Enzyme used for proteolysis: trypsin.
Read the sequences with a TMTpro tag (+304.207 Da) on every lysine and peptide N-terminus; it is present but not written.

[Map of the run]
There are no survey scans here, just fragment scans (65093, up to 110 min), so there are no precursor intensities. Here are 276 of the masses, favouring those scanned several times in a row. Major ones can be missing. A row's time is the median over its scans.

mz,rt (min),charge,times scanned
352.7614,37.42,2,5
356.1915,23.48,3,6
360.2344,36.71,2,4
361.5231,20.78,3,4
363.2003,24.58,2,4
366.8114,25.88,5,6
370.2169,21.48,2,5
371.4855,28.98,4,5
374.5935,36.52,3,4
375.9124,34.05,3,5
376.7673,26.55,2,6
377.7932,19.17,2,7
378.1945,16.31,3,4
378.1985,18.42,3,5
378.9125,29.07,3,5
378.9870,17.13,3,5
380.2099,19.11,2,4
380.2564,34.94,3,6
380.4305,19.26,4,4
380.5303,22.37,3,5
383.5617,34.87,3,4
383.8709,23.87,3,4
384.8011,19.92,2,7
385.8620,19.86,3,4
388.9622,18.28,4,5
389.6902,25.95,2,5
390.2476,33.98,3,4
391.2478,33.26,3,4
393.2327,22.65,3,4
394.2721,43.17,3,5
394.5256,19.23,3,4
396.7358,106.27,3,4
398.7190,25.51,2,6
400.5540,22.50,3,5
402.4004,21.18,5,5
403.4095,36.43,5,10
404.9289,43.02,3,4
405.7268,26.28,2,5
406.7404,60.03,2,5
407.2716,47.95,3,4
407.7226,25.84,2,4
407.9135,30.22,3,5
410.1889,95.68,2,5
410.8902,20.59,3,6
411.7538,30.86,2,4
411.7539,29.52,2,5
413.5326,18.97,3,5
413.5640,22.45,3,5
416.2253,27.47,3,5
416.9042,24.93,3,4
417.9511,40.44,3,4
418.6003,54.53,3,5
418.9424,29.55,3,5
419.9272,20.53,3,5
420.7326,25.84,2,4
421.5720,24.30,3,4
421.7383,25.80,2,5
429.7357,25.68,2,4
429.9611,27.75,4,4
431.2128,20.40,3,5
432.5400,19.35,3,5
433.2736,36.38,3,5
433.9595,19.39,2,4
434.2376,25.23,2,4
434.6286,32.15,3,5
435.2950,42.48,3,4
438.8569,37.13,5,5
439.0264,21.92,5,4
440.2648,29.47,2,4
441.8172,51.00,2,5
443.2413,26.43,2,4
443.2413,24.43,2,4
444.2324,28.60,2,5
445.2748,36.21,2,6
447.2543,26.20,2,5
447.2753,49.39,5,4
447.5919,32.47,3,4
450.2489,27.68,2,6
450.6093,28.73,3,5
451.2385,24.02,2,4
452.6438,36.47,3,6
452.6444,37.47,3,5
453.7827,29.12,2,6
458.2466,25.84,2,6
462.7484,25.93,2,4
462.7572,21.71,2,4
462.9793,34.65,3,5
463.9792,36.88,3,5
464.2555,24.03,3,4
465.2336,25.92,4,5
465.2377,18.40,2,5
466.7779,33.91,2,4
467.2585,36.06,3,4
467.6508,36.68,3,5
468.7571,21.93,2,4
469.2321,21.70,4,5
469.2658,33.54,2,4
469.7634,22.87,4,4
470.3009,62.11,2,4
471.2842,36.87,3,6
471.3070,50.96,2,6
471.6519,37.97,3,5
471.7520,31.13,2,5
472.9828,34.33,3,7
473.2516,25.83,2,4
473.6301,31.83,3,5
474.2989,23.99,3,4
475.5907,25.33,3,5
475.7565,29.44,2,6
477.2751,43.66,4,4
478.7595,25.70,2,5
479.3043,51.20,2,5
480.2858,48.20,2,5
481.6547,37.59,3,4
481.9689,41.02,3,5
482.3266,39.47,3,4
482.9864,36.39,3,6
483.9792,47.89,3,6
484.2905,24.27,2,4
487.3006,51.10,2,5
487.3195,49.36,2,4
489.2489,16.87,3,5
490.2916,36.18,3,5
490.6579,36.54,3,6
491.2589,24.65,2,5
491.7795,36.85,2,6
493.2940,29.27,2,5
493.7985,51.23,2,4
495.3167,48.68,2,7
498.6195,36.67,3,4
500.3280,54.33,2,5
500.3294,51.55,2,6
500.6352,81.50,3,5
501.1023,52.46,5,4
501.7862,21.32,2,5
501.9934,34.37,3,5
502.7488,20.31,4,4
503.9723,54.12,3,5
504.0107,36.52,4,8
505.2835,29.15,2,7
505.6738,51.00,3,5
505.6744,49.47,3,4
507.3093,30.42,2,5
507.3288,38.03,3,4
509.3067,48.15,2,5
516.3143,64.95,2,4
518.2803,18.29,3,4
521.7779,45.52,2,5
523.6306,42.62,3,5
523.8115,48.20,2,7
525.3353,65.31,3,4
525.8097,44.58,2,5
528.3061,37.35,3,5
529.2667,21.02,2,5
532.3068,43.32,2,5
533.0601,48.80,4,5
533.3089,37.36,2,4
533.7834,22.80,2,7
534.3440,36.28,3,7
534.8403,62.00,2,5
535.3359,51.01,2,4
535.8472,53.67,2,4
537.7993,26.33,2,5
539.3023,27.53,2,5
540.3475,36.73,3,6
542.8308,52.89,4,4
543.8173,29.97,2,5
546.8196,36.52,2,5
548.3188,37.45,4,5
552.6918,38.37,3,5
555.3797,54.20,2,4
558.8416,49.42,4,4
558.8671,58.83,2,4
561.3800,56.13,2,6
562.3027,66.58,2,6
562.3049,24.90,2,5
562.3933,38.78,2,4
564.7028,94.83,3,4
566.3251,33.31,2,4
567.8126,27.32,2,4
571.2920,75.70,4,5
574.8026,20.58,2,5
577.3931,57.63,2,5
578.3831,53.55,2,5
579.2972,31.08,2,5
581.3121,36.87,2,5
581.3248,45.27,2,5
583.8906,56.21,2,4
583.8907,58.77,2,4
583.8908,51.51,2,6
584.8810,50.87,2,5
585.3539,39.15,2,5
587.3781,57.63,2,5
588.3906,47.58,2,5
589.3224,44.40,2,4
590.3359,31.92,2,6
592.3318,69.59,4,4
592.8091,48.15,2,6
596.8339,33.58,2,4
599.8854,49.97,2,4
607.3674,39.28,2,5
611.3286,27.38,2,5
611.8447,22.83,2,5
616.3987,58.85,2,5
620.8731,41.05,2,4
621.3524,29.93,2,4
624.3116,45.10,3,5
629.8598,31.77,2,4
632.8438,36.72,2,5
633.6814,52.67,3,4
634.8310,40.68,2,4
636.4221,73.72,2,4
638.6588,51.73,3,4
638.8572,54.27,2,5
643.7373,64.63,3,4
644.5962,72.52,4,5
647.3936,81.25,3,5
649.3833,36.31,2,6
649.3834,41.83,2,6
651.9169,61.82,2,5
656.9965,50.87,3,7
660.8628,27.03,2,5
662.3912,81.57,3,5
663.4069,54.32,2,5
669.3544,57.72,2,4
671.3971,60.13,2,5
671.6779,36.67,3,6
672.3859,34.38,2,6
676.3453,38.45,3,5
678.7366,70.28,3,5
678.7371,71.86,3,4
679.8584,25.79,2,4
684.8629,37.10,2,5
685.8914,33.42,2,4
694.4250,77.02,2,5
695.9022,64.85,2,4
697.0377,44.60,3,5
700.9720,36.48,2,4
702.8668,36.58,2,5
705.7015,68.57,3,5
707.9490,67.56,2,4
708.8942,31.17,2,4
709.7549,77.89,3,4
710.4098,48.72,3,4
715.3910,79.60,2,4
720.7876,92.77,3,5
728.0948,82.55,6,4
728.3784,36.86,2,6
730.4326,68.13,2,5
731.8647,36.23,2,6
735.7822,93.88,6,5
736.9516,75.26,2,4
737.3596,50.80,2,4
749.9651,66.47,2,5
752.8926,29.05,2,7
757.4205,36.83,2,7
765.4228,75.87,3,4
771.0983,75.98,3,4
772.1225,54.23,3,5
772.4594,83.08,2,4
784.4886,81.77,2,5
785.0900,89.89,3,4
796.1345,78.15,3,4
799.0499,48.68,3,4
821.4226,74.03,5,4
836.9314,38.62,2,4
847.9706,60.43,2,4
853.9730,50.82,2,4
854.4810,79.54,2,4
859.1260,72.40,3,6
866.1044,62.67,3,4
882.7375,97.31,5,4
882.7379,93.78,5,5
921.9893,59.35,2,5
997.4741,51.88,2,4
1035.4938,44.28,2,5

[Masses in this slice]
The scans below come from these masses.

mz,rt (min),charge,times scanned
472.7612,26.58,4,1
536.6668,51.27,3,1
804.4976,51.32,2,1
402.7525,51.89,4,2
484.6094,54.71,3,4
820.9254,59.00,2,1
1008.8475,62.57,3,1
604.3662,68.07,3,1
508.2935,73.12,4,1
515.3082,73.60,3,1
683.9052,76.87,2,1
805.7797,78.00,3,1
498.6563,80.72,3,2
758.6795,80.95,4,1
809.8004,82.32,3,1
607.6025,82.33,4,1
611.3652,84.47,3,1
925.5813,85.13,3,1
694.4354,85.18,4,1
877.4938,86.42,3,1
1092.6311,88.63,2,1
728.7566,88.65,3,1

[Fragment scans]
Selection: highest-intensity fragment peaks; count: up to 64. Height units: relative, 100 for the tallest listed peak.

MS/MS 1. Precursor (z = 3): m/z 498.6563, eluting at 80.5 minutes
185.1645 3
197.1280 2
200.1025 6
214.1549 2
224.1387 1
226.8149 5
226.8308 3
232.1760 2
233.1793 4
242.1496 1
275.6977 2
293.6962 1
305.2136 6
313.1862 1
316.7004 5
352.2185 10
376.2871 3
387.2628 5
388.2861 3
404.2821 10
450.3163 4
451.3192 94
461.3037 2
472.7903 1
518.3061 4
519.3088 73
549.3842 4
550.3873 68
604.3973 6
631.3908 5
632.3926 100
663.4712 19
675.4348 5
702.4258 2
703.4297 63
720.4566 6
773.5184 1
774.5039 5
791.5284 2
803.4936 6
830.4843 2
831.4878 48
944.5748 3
First choice: VDLAQLVK
Chance of being right: 99%
Other candidates: none found
Fragment ions:
200.1025	int AQ
214.1549	int QL-CO
242.1496	int QL
275.6977	y2++
305.2136	cleaved tag
313.1862	int LAQ
376.2871	a1+
404.2821	b1+
451.3192	y1+
519.3088	b2+
550.3873	y2+
604.3973	a3+
632.3926	b3+
663.4712	y3+
675.4348	a4+
703.4297	b4+
773.5184	y4-H2O+
774.5039	y4-NH3+
791.5284	y4+
803.4936	a5+
831.4878	b5+
944.5748	b6+

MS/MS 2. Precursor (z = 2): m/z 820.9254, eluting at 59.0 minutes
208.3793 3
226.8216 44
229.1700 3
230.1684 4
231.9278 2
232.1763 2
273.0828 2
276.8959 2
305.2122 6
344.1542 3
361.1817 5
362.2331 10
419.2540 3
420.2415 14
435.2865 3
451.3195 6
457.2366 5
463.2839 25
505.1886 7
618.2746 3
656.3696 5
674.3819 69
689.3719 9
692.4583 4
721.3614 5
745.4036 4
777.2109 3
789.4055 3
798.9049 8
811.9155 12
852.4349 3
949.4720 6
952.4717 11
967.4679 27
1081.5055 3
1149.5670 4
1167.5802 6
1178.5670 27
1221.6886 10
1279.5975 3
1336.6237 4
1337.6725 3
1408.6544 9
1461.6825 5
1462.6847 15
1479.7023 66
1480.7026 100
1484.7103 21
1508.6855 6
First choice: GTPEYN(deam)ISLGER
Chance of being right: 99%
Other candidates: none found
Fragment ions:
305.2122	cleaved tag
344.1542	y3-NH3+
361.1817	y3+
362.2331	b1+
435.2865	a2+
457.2366	y4-NH3+
463.2839	b2+
505.1886	int PEYN(deam)
618.2746	int PEYN(deam)I
656.3696	y6-H2O+
674.3819	y6+
689.3719	b4+
789.4055	y7+
811.9155	precursor-H2O++
852.4349	b5+
949.4720	b6-H2O+
952.4717	y8+
967.4679	b6+
1081.5055	y9+
1149.5670	b8-H2O+
1167.5802	b8+
1178.5670	y10+
1279.5975	y11+
1337.6725	b10+

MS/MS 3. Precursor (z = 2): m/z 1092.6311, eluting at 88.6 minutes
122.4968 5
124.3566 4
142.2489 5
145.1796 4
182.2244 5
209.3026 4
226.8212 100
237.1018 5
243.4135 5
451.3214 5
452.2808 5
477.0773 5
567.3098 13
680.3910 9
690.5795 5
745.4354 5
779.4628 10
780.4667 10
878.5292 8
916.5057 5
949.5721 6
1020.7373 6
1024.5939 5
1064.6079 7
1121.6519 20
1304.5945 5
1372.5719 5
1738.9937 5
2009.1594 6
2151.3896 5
First choice: FDIVVANPPFSLEK
Chance of being right: 99%
Other candidates: none found
Fragment ions:
451.3214	y1+
452.2808	b1+
567.3098	b2+
680.3910	b3+
779.4628	b4+
780.4667	y4+
878.5292	b5+
949.5721	b6+
1024.5939	y6+
1121.6519	y7+

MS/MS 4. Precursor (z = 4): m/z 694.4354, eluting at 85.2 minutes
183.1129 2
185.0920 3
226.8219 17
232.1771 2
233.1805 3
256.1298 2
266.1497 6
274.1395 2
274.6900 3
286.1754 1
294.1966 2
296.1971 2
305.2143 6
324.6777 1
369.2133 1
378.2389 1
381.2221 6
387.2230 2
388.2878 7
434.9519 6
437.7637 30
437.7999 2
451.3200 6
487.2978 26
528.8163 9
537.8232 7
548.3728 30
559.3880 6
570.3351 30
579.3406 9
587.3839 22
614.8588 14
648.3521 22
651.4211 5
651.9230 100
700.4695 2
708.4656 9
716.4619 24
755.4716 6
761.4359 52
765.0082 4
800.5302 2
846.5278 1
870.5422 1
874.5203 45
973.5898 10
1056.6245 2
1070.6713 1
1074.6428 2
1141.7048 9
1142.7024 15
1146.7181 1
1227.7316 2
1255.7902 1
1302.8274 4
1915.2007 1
First choice: EVDIIVTTALIPGKPAPK
Chance of being right: 99%
Other candidates: none found
Fragment ions:
256.1298	int TTA-H2O
266.1497	int PAP
274.1395	int TTA
274.6900	y2++
286.1754	int TAL
305.2143	cleaved tag
387.2230	int TTAL
434.9519	y7+++
451.3200	y1+
548.3728	y2+
587.3839	int PGK
648.3521	b3+
651.9230	y7++
700.4695	int IPGK
708.4656	y8++
716.4619	y4+
755.4716	int PGKPA
761.4359	b4+
765.0082	y9++
800.5302	y10++
846.5278	a5+
874.5203	b5+
973.5898	b6+
1056.6245	b7-H2O+
1074.6428	b7+
1302.8274	y7+

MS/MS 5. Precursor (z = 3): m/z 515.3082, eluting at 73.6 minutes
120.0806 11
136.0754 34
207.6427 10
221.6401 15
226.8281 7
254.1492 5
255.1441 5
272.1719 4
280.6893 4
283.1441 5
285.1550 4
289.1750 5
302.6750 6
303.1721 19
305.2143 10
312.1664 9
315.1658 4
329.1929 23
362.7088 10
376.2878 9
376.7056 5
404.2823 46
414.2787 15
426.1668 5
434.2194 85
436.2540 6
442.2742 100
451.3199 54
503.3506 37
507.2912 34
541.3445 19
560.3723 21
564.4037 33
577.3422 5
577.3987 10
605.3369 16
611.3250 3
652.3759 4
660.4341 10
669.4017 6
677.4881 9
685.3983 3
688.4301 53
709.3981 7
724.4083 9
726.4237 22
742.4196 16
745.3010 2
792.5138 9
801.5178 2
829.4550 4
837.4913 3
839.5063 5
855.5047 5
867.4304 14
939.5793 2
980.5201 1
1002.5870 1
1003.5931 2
First choice: HYFDLLK
Chance of being right: 99%
Other candidates: none found
Fragment ions:
120.0806	Imm-F
136.0754	Imm-Y
221.6401	b1++
303.1721	b2++
305.2143	cleaved tag
376.7056	b3++
414.2787	a1+
426.1668	int YFD
434.2194	b4++
442.2742	b1+
451.3199	y1+
564.4037	y2+
577.3422	a2+
605.3369	b2+
677.4881	y3+
724.4083	a3+
792.5138	y4+
867.4304	b4+
939.5793	y5+
980.5201	b5+

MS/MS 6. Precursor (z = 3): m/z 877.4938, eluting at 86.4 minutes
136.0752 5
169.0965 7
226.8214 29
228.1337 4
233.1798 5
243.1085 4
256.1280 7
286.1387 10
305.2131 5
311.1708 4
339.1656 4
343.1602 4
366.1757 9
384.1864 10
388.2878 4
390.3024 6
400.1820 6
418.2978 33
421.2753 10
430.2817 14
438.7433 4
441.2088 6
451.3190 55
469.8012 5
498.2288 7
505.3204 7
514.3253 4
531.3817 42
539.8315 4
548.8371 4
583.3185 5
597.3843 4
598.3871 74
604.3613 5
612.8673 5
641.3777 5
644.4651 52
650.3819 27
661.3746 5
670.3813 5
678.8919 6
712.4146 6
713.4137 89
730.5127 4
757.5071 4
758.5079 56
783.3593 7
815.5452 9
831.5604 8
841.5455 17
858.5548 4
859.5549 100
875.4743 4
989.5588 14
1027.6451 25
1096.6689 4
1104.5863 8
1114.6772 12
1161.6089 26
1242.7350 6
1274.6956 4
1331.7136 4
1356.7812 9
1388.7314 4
First choice: ILINTPASQGGIGDLYN(deam)FK
Chance of being right: 99%
Other candidates: none found
Fragment ions:
136.0752	Imm-Y
169.0965	int PA
228.1337	int IN
243.1085	int QGG
256.1280	int PAS
286.1387	int IGD
305.2131	cleaved tag
343.1602	int GIGD
384.1864	int NTPA
390.3024	a1+
418.2978	b1+
438.7433	y4++
441.2088	int PASQG
451.3190	y1+
498.2288	int PASQGG
531.3817	b2+
598.3871	y2+
644.4651	b3+
713.4137	y3+
730.5127	a4+
758.5079	b4+
831.5604	a5+
841.5455	b5-H2O+
859.5549	b5+
989.5588	y5+
1027.6451	b7+
1096.6689	b8-H2O+
1104.5863	y6+
1114.6772	b8+
1161.6089	y7+
1242.7350	b9+
1274.6956	y8+
1331.7136	y9+
1356.7812	b11+
1388.7314	y10+

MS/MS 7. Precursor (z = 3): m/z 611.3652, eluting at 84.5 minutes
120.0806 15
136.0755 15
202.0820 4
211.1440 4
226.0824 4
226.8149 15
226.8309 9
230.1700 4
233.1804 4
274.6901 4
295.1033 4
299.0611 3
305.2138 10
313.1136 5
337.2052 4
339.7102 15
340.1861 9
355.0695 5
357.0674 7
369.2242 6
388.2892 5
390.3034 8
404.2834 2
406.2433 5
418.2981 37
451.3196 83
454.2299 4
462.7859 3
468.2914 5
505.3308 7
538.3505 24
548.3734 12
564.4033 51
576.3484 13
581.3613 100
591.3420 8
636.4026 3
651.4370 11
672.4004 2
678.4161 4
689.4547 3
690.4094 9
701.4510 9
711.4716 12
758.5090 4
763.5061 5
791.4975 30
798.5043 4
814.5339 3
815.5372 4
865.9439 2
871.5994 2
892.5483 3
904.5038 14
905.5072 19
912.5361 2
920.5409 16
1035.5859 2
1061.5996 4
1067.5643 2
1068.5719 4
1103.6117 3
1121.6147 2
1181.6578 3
First choice: IYPLENSFIK
Chance of being right: 50%
Other candidates: LYPLENSFIK - 50%
Leucine and isoleucine cannot be told apart here.
Fragment ions (top candidate):
120.0806	Imm-F
136.0755	Imm-Y
202.0820	int NS
211.1440	int PL
305.2138	cleaved tag
340.1861	int PLE
390.3034	a1+
418.2981	b1+
451.3196	y1+
454.2299	int PLEN
564.4033	y2+
581.3613	b2+
678.4161	b3+
711.4716	y3+
763.5061	a4+
791.4975	b4+
798.5043	y4+
892.5483	a5+
920.5409	b5+
1103.6117	b7-H2O+
1121.6147	b7+

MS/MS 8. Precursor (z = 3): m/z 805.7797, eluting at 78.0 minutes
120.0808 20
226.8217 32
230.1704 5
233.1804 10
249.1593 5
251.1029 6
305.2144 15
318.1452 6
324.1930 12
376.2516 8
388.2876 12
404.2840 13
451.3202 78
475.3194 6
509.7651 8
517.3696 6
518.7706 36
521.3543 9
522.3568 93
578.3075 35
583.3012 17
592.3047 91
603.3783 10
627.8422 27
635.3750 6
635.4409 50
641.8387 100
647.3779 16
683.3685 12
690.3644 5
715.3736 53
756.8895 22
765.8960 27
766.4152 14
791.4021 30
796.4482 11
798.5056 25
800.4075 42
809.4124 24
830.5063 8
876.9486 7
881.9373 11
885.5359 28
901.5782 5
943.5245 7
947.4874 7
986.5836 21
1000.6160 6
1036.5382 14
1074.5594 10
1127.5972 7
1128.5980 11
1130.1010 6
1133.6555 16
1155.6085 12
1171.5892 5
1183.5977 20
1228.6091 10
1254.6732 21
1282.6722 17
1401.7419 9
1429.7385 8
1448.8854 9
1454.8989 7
First choice: RADGSGTSFVFTSYLAK
Chance of being right: 99%
Other candidates: none found
Fragment ions:
120.0808	Imm-F
251.1029	int SY
305.2144	cleaved tag
324.1930	b3++
451.3202	y1+
509.7651	b8-H2O++
518.7706	b8++
522.3568	y2+
583.3012	b9-H2O++
592.3047	b9++
635.4409	y3+
641.8387	b10++
647.3779	b3+
715.3736	b11++
756.8895	b12-H2O++
765.8960	b12++
798.5056	y4+
800.4075	b13-H2O++
809.4124	b13++
881.9373	b14-H2O++
885.5359	y5+
947.4874	b15++
986.5836	y6+
1036.5382	b8+
1133.6555	y7+
1155.6085	a9+
1183.5977	b9+
1254.6732	a10+
1282.6722	b10+
1401.7419	a11+
1429.7385	b11+

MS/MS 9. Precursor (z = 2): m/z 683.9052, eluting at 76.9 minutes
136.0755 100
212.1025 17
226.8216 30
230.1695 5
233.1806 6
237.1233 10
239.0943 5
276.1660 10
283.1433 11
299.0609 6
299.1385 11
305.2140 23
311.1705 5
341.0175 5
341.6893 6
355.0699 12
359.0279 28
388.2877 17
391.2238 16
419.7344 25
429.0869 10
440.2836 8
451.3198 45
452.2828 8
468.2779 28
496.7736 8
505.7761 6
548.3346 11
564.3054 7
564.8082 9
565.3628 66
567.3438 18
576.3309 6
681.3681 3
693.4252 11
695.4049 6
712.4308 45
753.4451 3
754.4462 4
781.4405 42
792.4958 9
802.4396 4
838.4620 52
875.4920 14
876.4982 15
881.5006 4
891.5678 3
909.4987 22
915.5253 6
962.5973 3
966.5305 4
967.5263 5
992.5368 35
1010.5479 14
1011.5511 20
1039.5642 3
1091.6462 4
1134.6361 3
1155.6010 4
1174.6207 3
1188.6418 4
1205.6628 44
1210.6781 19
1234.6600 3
First choice: FLQVVAETR
Chance of being right: 90%
Other candidates: none found
Fragment ions:
276.1660	y2+
305.2140	cleaved tag
452.2828	b1+
565.3628	b2+
693.4252	b3+
792.4958	b4+
802.4396	y7+
891.5678	b5+
915.5253	y8+
962.5973	b6+
1091.6462	b7+
Looks chimeric with: YVDVGATYYFNK [z=3] - y1+ 451.3198, b2+ 567.3438, y3+ 712.4308, b4+ 781.4405, b5+ 838.4620, y4+ 875.4920, b6+ 909.4987, b7+ 1010.5479

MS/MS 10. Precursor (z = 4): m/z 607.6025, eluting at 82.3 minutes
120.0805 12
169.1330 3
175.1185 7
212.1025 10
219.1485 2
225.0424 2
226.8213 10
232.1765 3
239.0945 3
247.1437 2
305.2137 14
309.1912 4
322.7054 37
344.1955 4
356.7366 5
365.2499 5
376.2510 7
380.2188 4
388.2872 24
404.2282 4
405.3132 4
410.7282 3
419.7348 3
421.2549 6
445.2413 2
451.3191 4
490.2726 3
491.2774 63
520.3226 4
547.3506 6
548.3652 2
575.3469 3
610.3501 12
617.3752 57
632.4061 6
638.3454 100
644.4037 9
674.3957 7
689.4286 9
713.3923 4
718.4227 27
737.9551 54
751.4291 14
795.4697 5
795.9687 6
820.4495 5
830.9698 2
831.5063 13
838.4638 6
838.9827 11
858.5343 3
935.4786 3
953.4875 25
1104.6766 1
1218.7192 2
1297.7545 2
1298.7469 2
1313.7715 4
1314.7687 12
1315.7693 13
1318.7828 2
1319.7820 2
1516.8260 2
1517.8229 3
First choice: ADFLSDPNKITPVFVR
Chance of being right: 99%
Other candidates: none found
Fragment ions:
120.0805	Imm-F
175.1185	y1+
212.1025	int PN
219.1485	int VF-CO
247.1437	int VF
305.2137	cleaved tag
309.1912	y5++
344.1955	int PVF
376.2510	b1+
404.2282	y3-NH3+
421.2549	y3+
445.2413	int TPVF
491.2774	b2+
520.3226	y4+
547.3506	int NK
610.3501	a3+
617.3752	y5+
632.4061	y8++
638.3454	b3+
644.4037	int PNK
689.4286	y9++
718.4227	y6+
737.9551	y10++
751.4291	b4+
795.4697	y11++
795.9687	y11++ isotope
820.4495	b5-H2O+
831.5063	y7+
838.4638	b5+
838.9827	y12++
858.5343	int PNKIT
935.4786	b6-H2O+
953.4875	b6+

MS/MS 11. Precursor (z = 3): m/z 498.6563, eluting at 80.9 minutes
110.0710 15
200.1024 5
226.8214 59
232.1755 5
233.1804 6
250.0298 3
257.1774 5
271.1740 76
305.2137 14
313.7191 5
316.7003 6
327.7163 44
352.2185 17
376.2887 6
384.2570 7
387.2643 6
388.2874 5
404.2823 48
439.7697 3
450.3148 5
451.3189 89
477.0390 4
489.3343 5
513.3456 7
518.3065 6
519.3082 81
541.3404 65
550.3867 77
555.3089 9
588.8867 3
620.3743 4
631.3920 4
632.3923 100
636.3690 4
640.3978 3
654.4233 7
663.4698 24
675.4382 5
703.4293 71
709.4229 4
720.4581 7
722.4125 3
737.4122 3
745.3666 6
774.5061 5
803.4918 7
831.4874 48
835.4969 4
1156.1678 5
The same precursor as scan 1 and at about the same time. Shared peaks include scan 1's b1+, b2+, b3+, b4+, b5+, y1+, y2+ and y3+.
First choice: VDLAQLVK
Chance of being right: 99%
Other candidates: none found
Fragment ions:
200.1024	int AQ
305.2137	cleaved tag
376.2887	a1+
404.2823	b1+
451.3189	y1+
519.3082	b2+
550.3867	y2+
632.3923	b3+
663.4698	y3+
675.4382	a4+
703.4293	b4+
774.5061	y4-NH3+
803.4918	a5+
831.4874	b5+

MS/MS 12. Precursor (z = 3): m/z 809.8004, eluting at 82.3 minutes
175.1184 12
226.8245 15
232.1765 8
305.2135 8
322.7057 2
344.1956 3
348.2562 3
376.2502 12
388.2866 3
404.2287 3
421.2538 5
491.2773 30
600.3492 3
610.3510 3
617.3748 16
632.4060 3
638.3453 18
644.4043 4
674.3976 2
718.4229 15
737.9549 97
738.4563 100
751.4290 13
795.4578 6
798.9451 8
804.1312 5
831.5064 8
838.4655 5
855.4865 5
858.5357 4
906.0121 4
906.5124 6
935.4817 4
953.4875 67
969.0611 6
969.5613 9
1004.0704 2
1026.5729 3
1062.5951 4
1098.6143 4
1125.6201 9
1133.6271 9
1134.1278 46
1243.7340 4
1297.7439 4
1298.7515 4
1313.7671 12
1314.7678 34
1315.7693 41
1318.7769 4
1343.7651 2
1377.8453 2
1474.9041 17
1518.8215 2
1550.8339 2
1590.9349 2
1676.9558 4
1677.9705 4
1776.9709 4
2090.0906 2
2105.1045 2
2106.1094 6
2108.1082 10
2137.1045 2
Same neutral mass as scan 10, in a different charge state and at about the same time. Shared peaks include scan 10's b6+, y1+, y3+, y5+, y6+, y7+, y8++ and y10++.
First choice: ADFLSDPNKITPVFVR
Chance of being right: 99%
Other candidates: none found
Fragment ions:
175.1184	y1+
305.2135	cleaved tag
344.1956	int PVF
348.2562	a1+
376.2502	b1+
404.2287	y3-NH3+
421.2538	y3+
491.2773	b2+
600.3492	y5-NH3+
610.3510	a3+
617.3748	y5+
632.4060	y8++
638.3453	b3+
644.4043	int PNK
718.4229	y6+
737.9549	y10++
738.4563	y10++ isotope
751.4290	b4+
798.9451	b9++
804.1312	precursor-NH3+++
831.5064	y7+
838.4655	b5+
855.4865	b10++
858.5357	int PNKIT
906.0121	b11++
906.5124	b11++ isotope
935.4817	b6-H2O+
953.4875	b6+
969.0611	y14++
969.5613	y14++ isotope
1004.0704	b13++
1026.5729	y15++
1377.8453	y9+
1474.9041	y10+
1676.9558	y12+
1677.9705	y12+ isotope

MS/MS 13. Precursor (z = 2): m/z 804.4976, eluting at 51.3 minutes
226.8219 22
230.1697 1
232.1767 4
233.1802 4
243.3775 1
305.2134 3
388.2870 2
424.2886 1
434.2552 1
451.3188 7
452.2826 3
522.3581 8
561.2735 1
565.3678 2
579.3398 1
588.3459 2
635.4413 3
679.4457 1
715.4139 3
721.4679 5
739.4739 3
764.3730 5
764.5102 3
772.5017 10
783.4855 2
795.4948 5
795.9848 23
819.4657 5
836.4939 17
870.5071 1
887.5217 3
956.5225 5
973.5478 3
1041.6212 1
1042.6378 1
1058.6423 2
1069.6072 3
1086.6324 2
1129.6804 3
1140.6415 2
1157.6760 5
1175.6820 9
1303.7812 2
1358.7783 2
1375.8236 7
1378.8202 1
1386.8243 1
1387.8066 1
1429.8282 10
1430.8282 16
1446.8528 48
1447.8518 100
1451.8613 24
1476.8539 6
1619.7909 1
First choice: FIRDHIAK
Chance of being right: 99%
Other candidates: none found
Fragment ions:
305.2134	cleaved tag
424.2886	a1+
451.3188	y1+
452.2826	b1+
522.3581	y2+
565.3678	b2+
579.3398	b7++
635.4413	y3+
721.4679	b3+
772.5017	y4+
795.4948	precursor-H2O++
795.9848	precursor-NH3++
819.4657	b4-NH3+
836.4939	b4+
870.5071	y5-NH3+
887.5217	y5+
956.5225	b5-NH3+
973.5478	b5+
1058.6423	a6+
1069.6072	b6-NH3+
1086.6324	b6+
1129.6804	a7+
1140.6415	b7-NH3+
1157.6760	b7+

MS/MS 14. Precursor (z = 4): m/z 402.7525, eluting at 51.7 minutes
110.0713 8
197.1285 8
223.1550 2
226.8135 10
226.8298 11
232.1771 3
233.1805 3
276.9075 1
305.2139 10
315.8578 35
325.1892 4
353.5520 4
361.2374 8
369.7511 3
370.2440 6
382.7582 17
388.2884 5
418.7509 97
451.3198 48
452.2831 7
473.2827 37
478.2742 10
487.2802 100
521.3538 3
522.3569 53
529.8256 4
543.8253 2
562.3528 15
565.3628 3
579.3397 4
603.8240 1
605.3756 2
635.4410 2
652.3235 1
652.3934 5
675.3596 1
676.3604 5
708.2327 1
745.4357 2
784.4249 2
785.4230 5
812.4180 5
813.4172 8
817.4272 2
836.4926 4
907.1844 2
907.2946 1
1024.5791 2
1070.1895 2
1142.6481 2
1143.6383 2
Same neutral mass as scan 13, at another charge and at about the same time. The peaks in common include scan 13's b1+, b2+, b4+, b7++, y1+, y2+ and y3+.
First choice: FIRDHIAK
Chance of being right: 99%
Other candidates: none found
Fragment ions:
110.0713	Imm-H
305.2139	cleaved tag
325.1892	b5+++
361.2374	b3++
418.7509	b4++
451.3198	y1+
452.2831	b1+
478.2742	b5-H2O++
487.2802	b5++
522.3569	y2+
543.8253	b6++
565.3628	b2+
579.3397	b7++
635.4410	y3+
836.4926	b4+

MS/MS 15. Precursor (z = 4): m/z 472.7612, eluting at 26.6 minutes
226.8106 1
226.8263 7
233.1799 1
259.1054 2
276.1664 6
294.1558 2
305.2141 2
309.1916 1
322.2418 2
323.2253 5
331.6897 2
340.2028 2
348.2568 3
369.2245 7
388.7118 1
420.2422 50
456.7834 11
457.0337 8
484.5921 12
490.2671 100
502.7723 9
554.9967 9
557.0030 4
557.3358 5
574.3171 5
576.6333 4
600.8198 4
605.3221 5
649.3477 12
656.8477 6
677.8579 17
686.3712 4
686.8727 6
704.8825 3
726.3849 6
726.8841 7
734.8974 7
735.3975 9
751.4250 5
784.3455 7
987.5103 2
First choice: DPGPGRPNNPGRPPR
Chance of being right: 85%
Other candidates: none found
Fragment ions:
305.2141	cleaved tag
331.6897	y6-NH3++
340.2028	y6++
369.2245	y3+
388.7118	y7-NH3++
420.2422	b1+
490.2671	y14+++
502.7723	y9++
574.3171	b3+
600.8198	y11-NH3++
605.3221	b9++
649.3477	y12-NH3++
677.8579	y13-NH3++
686.3712	y13++
686.8727	y13++ isotope
726.3849	y14-NH3++
726.8841	y14-NH3++ isotope
734.8974	y14++
735.3975	y14++ isotope
987.5103	y9-NH3+

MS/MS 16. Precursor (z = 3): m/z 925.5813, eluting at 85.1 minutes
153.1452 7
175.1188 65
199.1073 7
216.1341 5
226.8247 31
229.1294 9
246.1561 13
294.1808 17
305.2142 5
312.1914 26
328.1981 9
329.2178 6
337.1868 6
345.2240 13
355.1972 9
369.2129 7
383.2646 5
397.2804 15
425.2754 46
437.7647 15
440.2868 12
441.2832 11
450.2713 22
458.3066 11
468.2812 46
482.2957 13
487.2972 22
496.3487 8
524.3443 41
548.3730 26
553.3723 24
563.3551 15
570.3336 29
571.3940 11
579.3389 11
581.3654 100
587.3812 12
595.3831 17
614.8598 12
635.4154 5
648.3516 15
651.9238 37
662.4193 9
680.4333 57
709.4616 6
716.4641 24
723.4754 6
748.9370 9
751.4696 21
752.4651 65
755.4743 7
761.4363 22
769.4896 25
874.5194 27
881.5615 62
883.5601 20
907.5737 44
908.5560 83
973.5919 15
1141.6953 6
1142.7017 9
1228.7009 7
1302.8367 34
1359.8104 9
Same neutral mass as scan 4, in a different charge state and at about the same time. Shared peaks include that scan's b3+, b4+, b5+, b6+, y2+, y4+, y7+ and y7++.
First choice: EVDIIVTTALIPGKPAPK
Chance of being right: 90%
Other candidates: none found
Fragment ions:
305.2142	cleaved tag
548.3730	y2+
648.3516	b3+
651.9238	y7++
716.4641	y4+
761.4363	b4+
874.5194	b5+
973.5919	b6+
1228.7009	b9-H2O+
1302.8367	y7+
1359.8104	b10+

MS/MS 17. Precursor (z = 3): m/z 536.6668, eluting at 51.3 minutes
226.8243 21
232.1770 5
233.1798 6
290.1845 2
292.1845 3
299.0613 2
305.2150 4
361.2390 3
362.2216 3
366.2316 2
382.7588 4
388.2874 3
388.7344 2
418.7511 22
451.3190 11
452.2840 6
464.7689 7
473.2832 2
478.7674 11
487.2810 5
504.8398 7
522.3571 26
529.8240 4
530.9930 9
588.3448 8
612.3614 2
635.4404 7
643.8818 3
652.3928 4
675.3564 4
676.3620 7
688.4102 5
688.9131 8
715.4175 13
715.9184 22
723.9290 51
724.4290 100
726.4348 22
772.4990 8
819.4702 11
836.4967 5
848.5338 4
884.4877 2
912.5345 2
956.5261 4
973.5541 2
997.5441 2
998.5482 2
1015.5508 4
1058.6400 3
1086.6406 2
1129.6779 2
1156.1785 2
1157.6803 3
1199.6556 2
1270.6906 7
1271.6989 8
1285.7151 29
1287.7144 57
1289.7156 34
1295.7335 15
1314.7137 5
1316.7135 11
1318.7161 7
The same neutral mass as scan 13, at another charge and at about the same time. The peaks in common include scan 13's b4+, b5+, b6+, b7+, y1+, y2+, y3+ and y4+.
First choice: FIRDHIAK
Chance of being right: 99%
Other candidates: none found
Fragment ions:
305.2150	cleaved tag
361.2390	b3++
418.7511	b4++
451.3190	y1+
452.2840	b1+
478.7674	b5-NH3++
487.2810	b5++
522.3571	y2+
530.9930	precursor-NH3+++
635.4404	y3+
772.4990	y4+
819.4702	b4-NH3+
836.4967	b4+
956.5261	b5-NH3+
973.5541	b5+
1058.6400	a6+
1086.6406	b6+
1129.6779	a7+
1157.6803	b7+

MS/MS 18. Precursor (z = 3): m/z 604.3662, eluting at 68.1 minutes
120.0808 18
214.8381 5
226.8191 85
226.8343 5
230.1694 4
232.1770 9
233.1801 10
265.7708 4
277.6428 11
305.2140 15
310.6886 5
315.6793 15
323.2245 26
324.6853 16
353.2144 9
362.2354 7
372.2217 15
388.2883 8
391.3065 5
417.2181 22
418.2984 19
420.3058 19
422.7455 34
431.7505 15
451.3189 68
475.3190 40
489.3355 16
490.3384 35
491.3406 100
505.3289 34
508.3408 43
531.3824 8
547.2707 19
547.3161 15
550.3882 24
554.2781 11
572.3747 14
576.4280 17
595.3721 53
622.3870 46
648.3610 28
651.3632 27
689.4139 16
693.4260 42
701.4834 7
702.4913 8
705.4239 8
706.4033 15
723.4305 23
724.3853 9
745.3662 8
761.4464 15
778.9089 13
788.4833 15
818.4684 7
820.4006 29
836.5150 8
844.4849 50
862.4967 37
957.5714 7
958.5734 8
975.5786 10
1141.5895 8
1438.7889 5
First choice: NQTLTLLQSGK
Chance of being right: 99%
Other candidates: none found
Fragment ions:
305.2140	cleaved tag
353.2144	y4-H2O++
451.3189	y1+
508.3408	y2+
547.3161	b2+
595.3721	y3+
648.3610	b3+
705.4239	y4-H2O+
706.4033	y4-NH3+
723.4305	y4+
761.4464	b4+
836.5150	y5+
844.4849	b5-H2O+
862.4967	b5+
957.5714	b6-H2O+
958.5734	b6-H2O+ isotope
975.5786	b6+

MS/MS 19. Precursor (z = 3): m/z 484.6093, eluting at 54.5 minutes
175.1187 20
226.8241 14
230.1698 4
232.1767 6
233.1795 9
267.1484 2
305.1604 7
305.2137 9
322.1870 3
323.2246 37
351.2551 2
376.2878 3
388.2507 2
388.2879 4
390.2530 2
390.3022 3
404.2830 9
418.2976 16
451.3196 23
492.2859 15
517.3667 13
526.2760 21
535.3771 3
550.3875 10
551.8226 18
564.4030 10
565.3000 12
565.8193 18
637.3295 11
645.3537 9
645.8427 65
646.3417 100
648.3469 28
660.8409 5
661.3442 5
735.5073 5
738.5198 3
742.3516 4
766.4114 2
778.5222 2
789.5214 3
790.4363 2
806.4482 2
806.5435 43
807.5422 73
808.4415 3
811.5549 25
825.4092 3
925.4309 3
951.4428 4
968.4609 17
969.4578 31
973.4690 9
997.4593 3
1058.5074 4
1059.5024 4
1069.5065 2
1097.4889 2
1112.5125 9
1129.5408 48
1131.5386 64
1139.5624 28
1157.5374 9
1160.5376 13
First choice: unidentified

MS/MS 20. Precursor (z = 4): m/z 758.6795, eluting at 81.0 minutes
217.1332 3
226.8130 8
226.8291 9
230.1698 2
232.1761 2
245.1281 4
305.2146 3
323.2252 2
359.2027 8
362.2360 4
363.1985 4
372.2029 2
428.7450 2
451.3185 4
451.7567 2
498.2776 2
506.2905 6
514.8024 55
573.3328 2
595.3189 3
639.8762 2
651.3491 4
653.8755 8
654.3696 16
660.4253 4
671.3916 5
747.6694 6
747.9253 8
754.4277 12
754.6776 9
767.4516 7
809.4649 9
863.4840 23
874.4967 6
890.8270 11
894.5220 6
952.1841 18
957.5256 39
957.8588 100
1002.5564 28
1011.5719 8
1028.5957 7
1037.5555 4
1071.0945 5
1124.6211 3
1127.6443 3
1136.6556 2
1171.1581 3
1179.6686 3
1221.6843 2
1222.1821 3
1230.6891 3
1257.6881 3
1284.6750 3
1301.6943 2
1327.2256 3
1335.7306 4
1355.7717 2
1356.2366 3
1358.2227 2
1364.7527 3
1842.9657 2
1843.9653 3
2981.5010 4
First choice: GPNTSLYIRPTLIGSEPFLGVRPSR
Chance of being right: 99%
Other candidates: none found
Fragment ions:
245.1281	y2-NH3+
305.2146	cleaved tag
359.2027	y3+
362.2360	b1+
498.2776	y4-NH3+
506.2905	y9-NH3++
514.8024	y9++
573.3328	b3+
651.3491	y12++
653.8755	b9++
654.3696	y6-NH3+
671.3916	y6+
754.4277	precursor-NH3++++
754.6776	precursor-NH3++++ isotope
767.4516	y7-NH3+
809.4649	b12++
863.4840	y16++
874.4967	b6+
890.8270	y24+++
894.5220	b14++
1002.5564	b16++
1011.5719	y9-NH3+
1028.5957	y9+
1037.5555	b7+
1071.0945	y19-NH3++
1124.6211	b18++
1127.6443	y20-NH3++
1171.1581	y21-NH3++
1179.6686	y21++
1221.6843	y22-NH3++
1222.1821	y22-NH3++ isotope
1284.6750	y12-NH3+
1301.6943	y12+
1327.2256	y24-NH3++
1335.7306	y24++

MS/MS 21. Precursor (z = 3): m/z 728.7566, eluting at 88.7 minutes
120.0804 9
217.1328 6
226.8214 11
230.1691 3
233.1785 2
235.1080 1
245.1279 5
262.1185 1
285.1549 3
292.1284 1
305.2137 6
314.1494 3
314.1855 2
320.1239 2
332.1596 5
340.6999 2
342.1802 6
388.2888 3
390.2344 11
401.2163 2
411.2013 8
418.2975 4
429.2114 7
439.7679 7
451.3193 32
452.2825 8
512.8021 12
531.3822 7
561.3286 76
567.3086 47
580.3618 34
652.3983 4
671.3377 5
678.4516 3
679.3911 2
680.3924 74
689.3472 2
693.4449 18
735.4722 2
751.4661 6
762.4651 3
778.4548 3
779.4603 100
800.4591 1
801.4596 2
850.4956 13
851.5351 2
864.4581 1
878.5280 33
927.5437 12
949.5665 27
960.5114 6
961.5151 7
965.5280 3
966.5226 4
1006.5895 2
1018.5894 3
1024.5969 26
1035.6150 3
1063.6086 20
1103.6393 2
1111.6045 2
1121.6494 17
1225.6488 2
The same neutral mass as scan 3, at another charge and at about the same time. The peaks in common include scan 3's b2+, b3+, b4+, b5+, b6+, y1+, y6+ and y7+.
First choice: FDIVVANPPFSLEK
Chance of being right: 99%
Other candidates: none found
Fragment ions:
120.0804	Imm-F
217.1328	int PF-CO
235.1080	int FS
245.1279	int PF
285.1549	int VAN
305.2137	cleaved tag
314.1494	int PFS-H2O
332.1596	int PFS
342.1802	int PPF
429.2114	int PPFS
451.3193	y1+
452.2825	b1+
512.8021	y6++
561.3286	y7++
567.3086	b2+
580.3618	y2+
652.3983	a3+
671.3377	int PPFSLE
680.3924	b3+
693.4449	y3+
751.4661	a4+
762.4651	y4-H2O+
779.4603	b4+
878.5280	b5+
927.5437	y5+
949.5665	b6+
1006.5895	y6-H2O+
1024.5969	y6+
1035.6150	a7+
1063.6086	b7+
1103.6393	y7-H2O+
1121.6494	y7+

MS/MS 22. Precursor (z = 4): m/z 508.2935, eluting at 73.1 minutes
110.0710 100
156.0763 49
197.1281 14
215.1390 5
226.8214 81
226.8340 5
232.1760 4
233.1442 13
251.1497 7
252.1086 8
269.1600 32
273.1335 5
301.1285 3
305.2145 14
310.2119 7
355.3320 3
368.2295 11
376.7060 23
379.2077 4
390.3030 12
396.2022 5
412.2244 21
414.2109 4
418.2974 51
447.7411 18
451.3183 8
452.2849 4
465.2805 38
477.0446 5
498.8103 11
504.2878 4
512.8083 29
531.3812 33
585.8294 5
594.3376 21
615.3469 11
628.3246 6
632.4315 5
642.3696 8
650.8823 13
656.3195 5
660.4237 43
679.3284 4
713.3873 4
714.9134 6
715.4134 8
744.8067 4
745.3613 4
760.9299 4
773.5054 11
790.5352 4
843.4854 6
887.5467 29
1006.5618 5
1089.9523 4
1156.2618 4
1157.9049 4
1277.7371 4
First choice: IIEINHYLQHPVLH
Chance of being right: 99%
Other candidates: none found
Fragment ions:
110.0710	Imm-H
156.0763	y1+
197.1281	int PV
233.1442	y4++
251.1497	y2-H2O+
252.1086	int NH
269.1600	y2+
273.1335	int HY-CO
301.1285	int HY
305.2145	cleaved tag
310.2119	int PVL
368.2295	y3+
379.2077	int LQH
390.3030	a1+
414.2109	int HYL
418.2974	b1+
465.2805	y4+
512.8083	b6++
531.3812	b2+
585.8294	b7-NH3++
594.3376	b7++
632.4315	a3+
642.3696	b8-NH3++
650.8823	b8++
660.4237	b3+
714.9134	b9++
715.4134	b9++ isotope
773.5054	b4+
843.4854	y7+
887.5467	b5+

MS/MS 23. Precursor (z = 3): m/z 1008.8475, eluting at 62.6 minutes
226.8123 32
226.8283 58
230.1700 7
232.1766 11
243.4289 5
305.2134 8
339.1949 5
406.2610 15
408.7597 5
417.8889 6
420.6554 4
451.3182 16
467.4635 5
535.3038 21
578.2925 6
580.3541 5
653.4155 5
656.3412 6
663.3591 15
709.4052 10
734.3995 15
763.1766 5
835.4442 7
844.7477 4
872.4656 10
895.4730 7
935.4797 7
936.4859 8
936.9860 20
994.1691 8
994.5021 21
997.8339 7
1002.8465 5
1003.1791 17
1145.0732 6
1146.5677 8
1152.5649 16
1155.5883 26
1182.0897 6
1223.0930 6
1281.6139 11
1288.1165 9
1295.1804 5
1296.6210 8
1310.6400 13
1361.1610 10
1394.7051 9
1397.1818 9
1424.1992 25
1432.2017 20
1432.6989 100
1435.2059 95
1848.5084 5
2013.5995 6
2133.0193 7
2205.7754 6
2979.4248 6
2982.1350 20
First choice: TEQATTTDELAFTRPYGEQ(deam)EK
Chance of being right: 99%
Other candidates: none found
Fragment ions:
305.2134	cleaved tag
406.2610	b1+
451.3182	y1+
535.3038	b2+
578.2925	y7++
580.3541	y2+
656.3412	y8++
663.3591	b3+
709.4052	y3+
734.3995	b4+
835.4442	b5+
872.4656	y12++
895.4730	y5+
935.4797	b14++
936.4859	b6+
936.9860	y13++
994.5021	y14++
1002.8465	precursor-H2O+++
1003.1791	precursor-NH3+++
1152.5649	b8+
1155.5883	y7+
1223.0930	b19++
1281.6139	b9+
1394.7051	b10+

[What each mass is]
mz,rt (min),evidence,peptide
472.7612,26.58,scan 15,DPGPGRPNNPGRPPR
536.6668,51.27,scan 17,FIRDHIAK
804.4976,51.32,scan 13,FIRDHIAK
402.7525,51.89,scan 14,FIRDHIAK
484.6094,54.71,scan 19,unknown
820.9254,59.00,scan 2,GTPEYN(deam)ISLGER
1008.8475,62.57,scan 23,TEQATTTDELAFTRPYGEQ(deam)EK
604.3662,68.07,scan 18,NQTLTLLQSGK
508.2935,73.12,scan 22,IIEINHYLQHPVLH
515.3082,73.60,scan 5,HYFDLLK
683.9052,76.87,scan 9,FLQVVAETR
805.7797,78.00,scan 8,RADGSGTSFVFTSYLAK
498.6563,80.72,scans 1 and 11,VDLAQLVK
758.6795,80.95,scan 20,GPNTSLYIRPTLIGSEPFLGVRPSR
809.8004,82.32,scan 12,ADFLSDPNKITPVFVR
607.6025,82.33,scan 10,ADFLSDPNKITPVFVR
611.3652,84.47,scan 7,IYPLENSFIK (I or L uncertain)
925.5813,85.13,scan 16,EVDIIVTTALIPGKPAPK
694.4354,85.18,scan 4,EVDIIVTTALIPGKPAPK
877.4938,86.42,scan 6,ILINTPASQGGIGDLYN(deam)FK
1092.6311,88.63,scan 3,FDIVVANPPFSLEK
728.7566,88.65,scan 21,FDIVVANPPFSLEK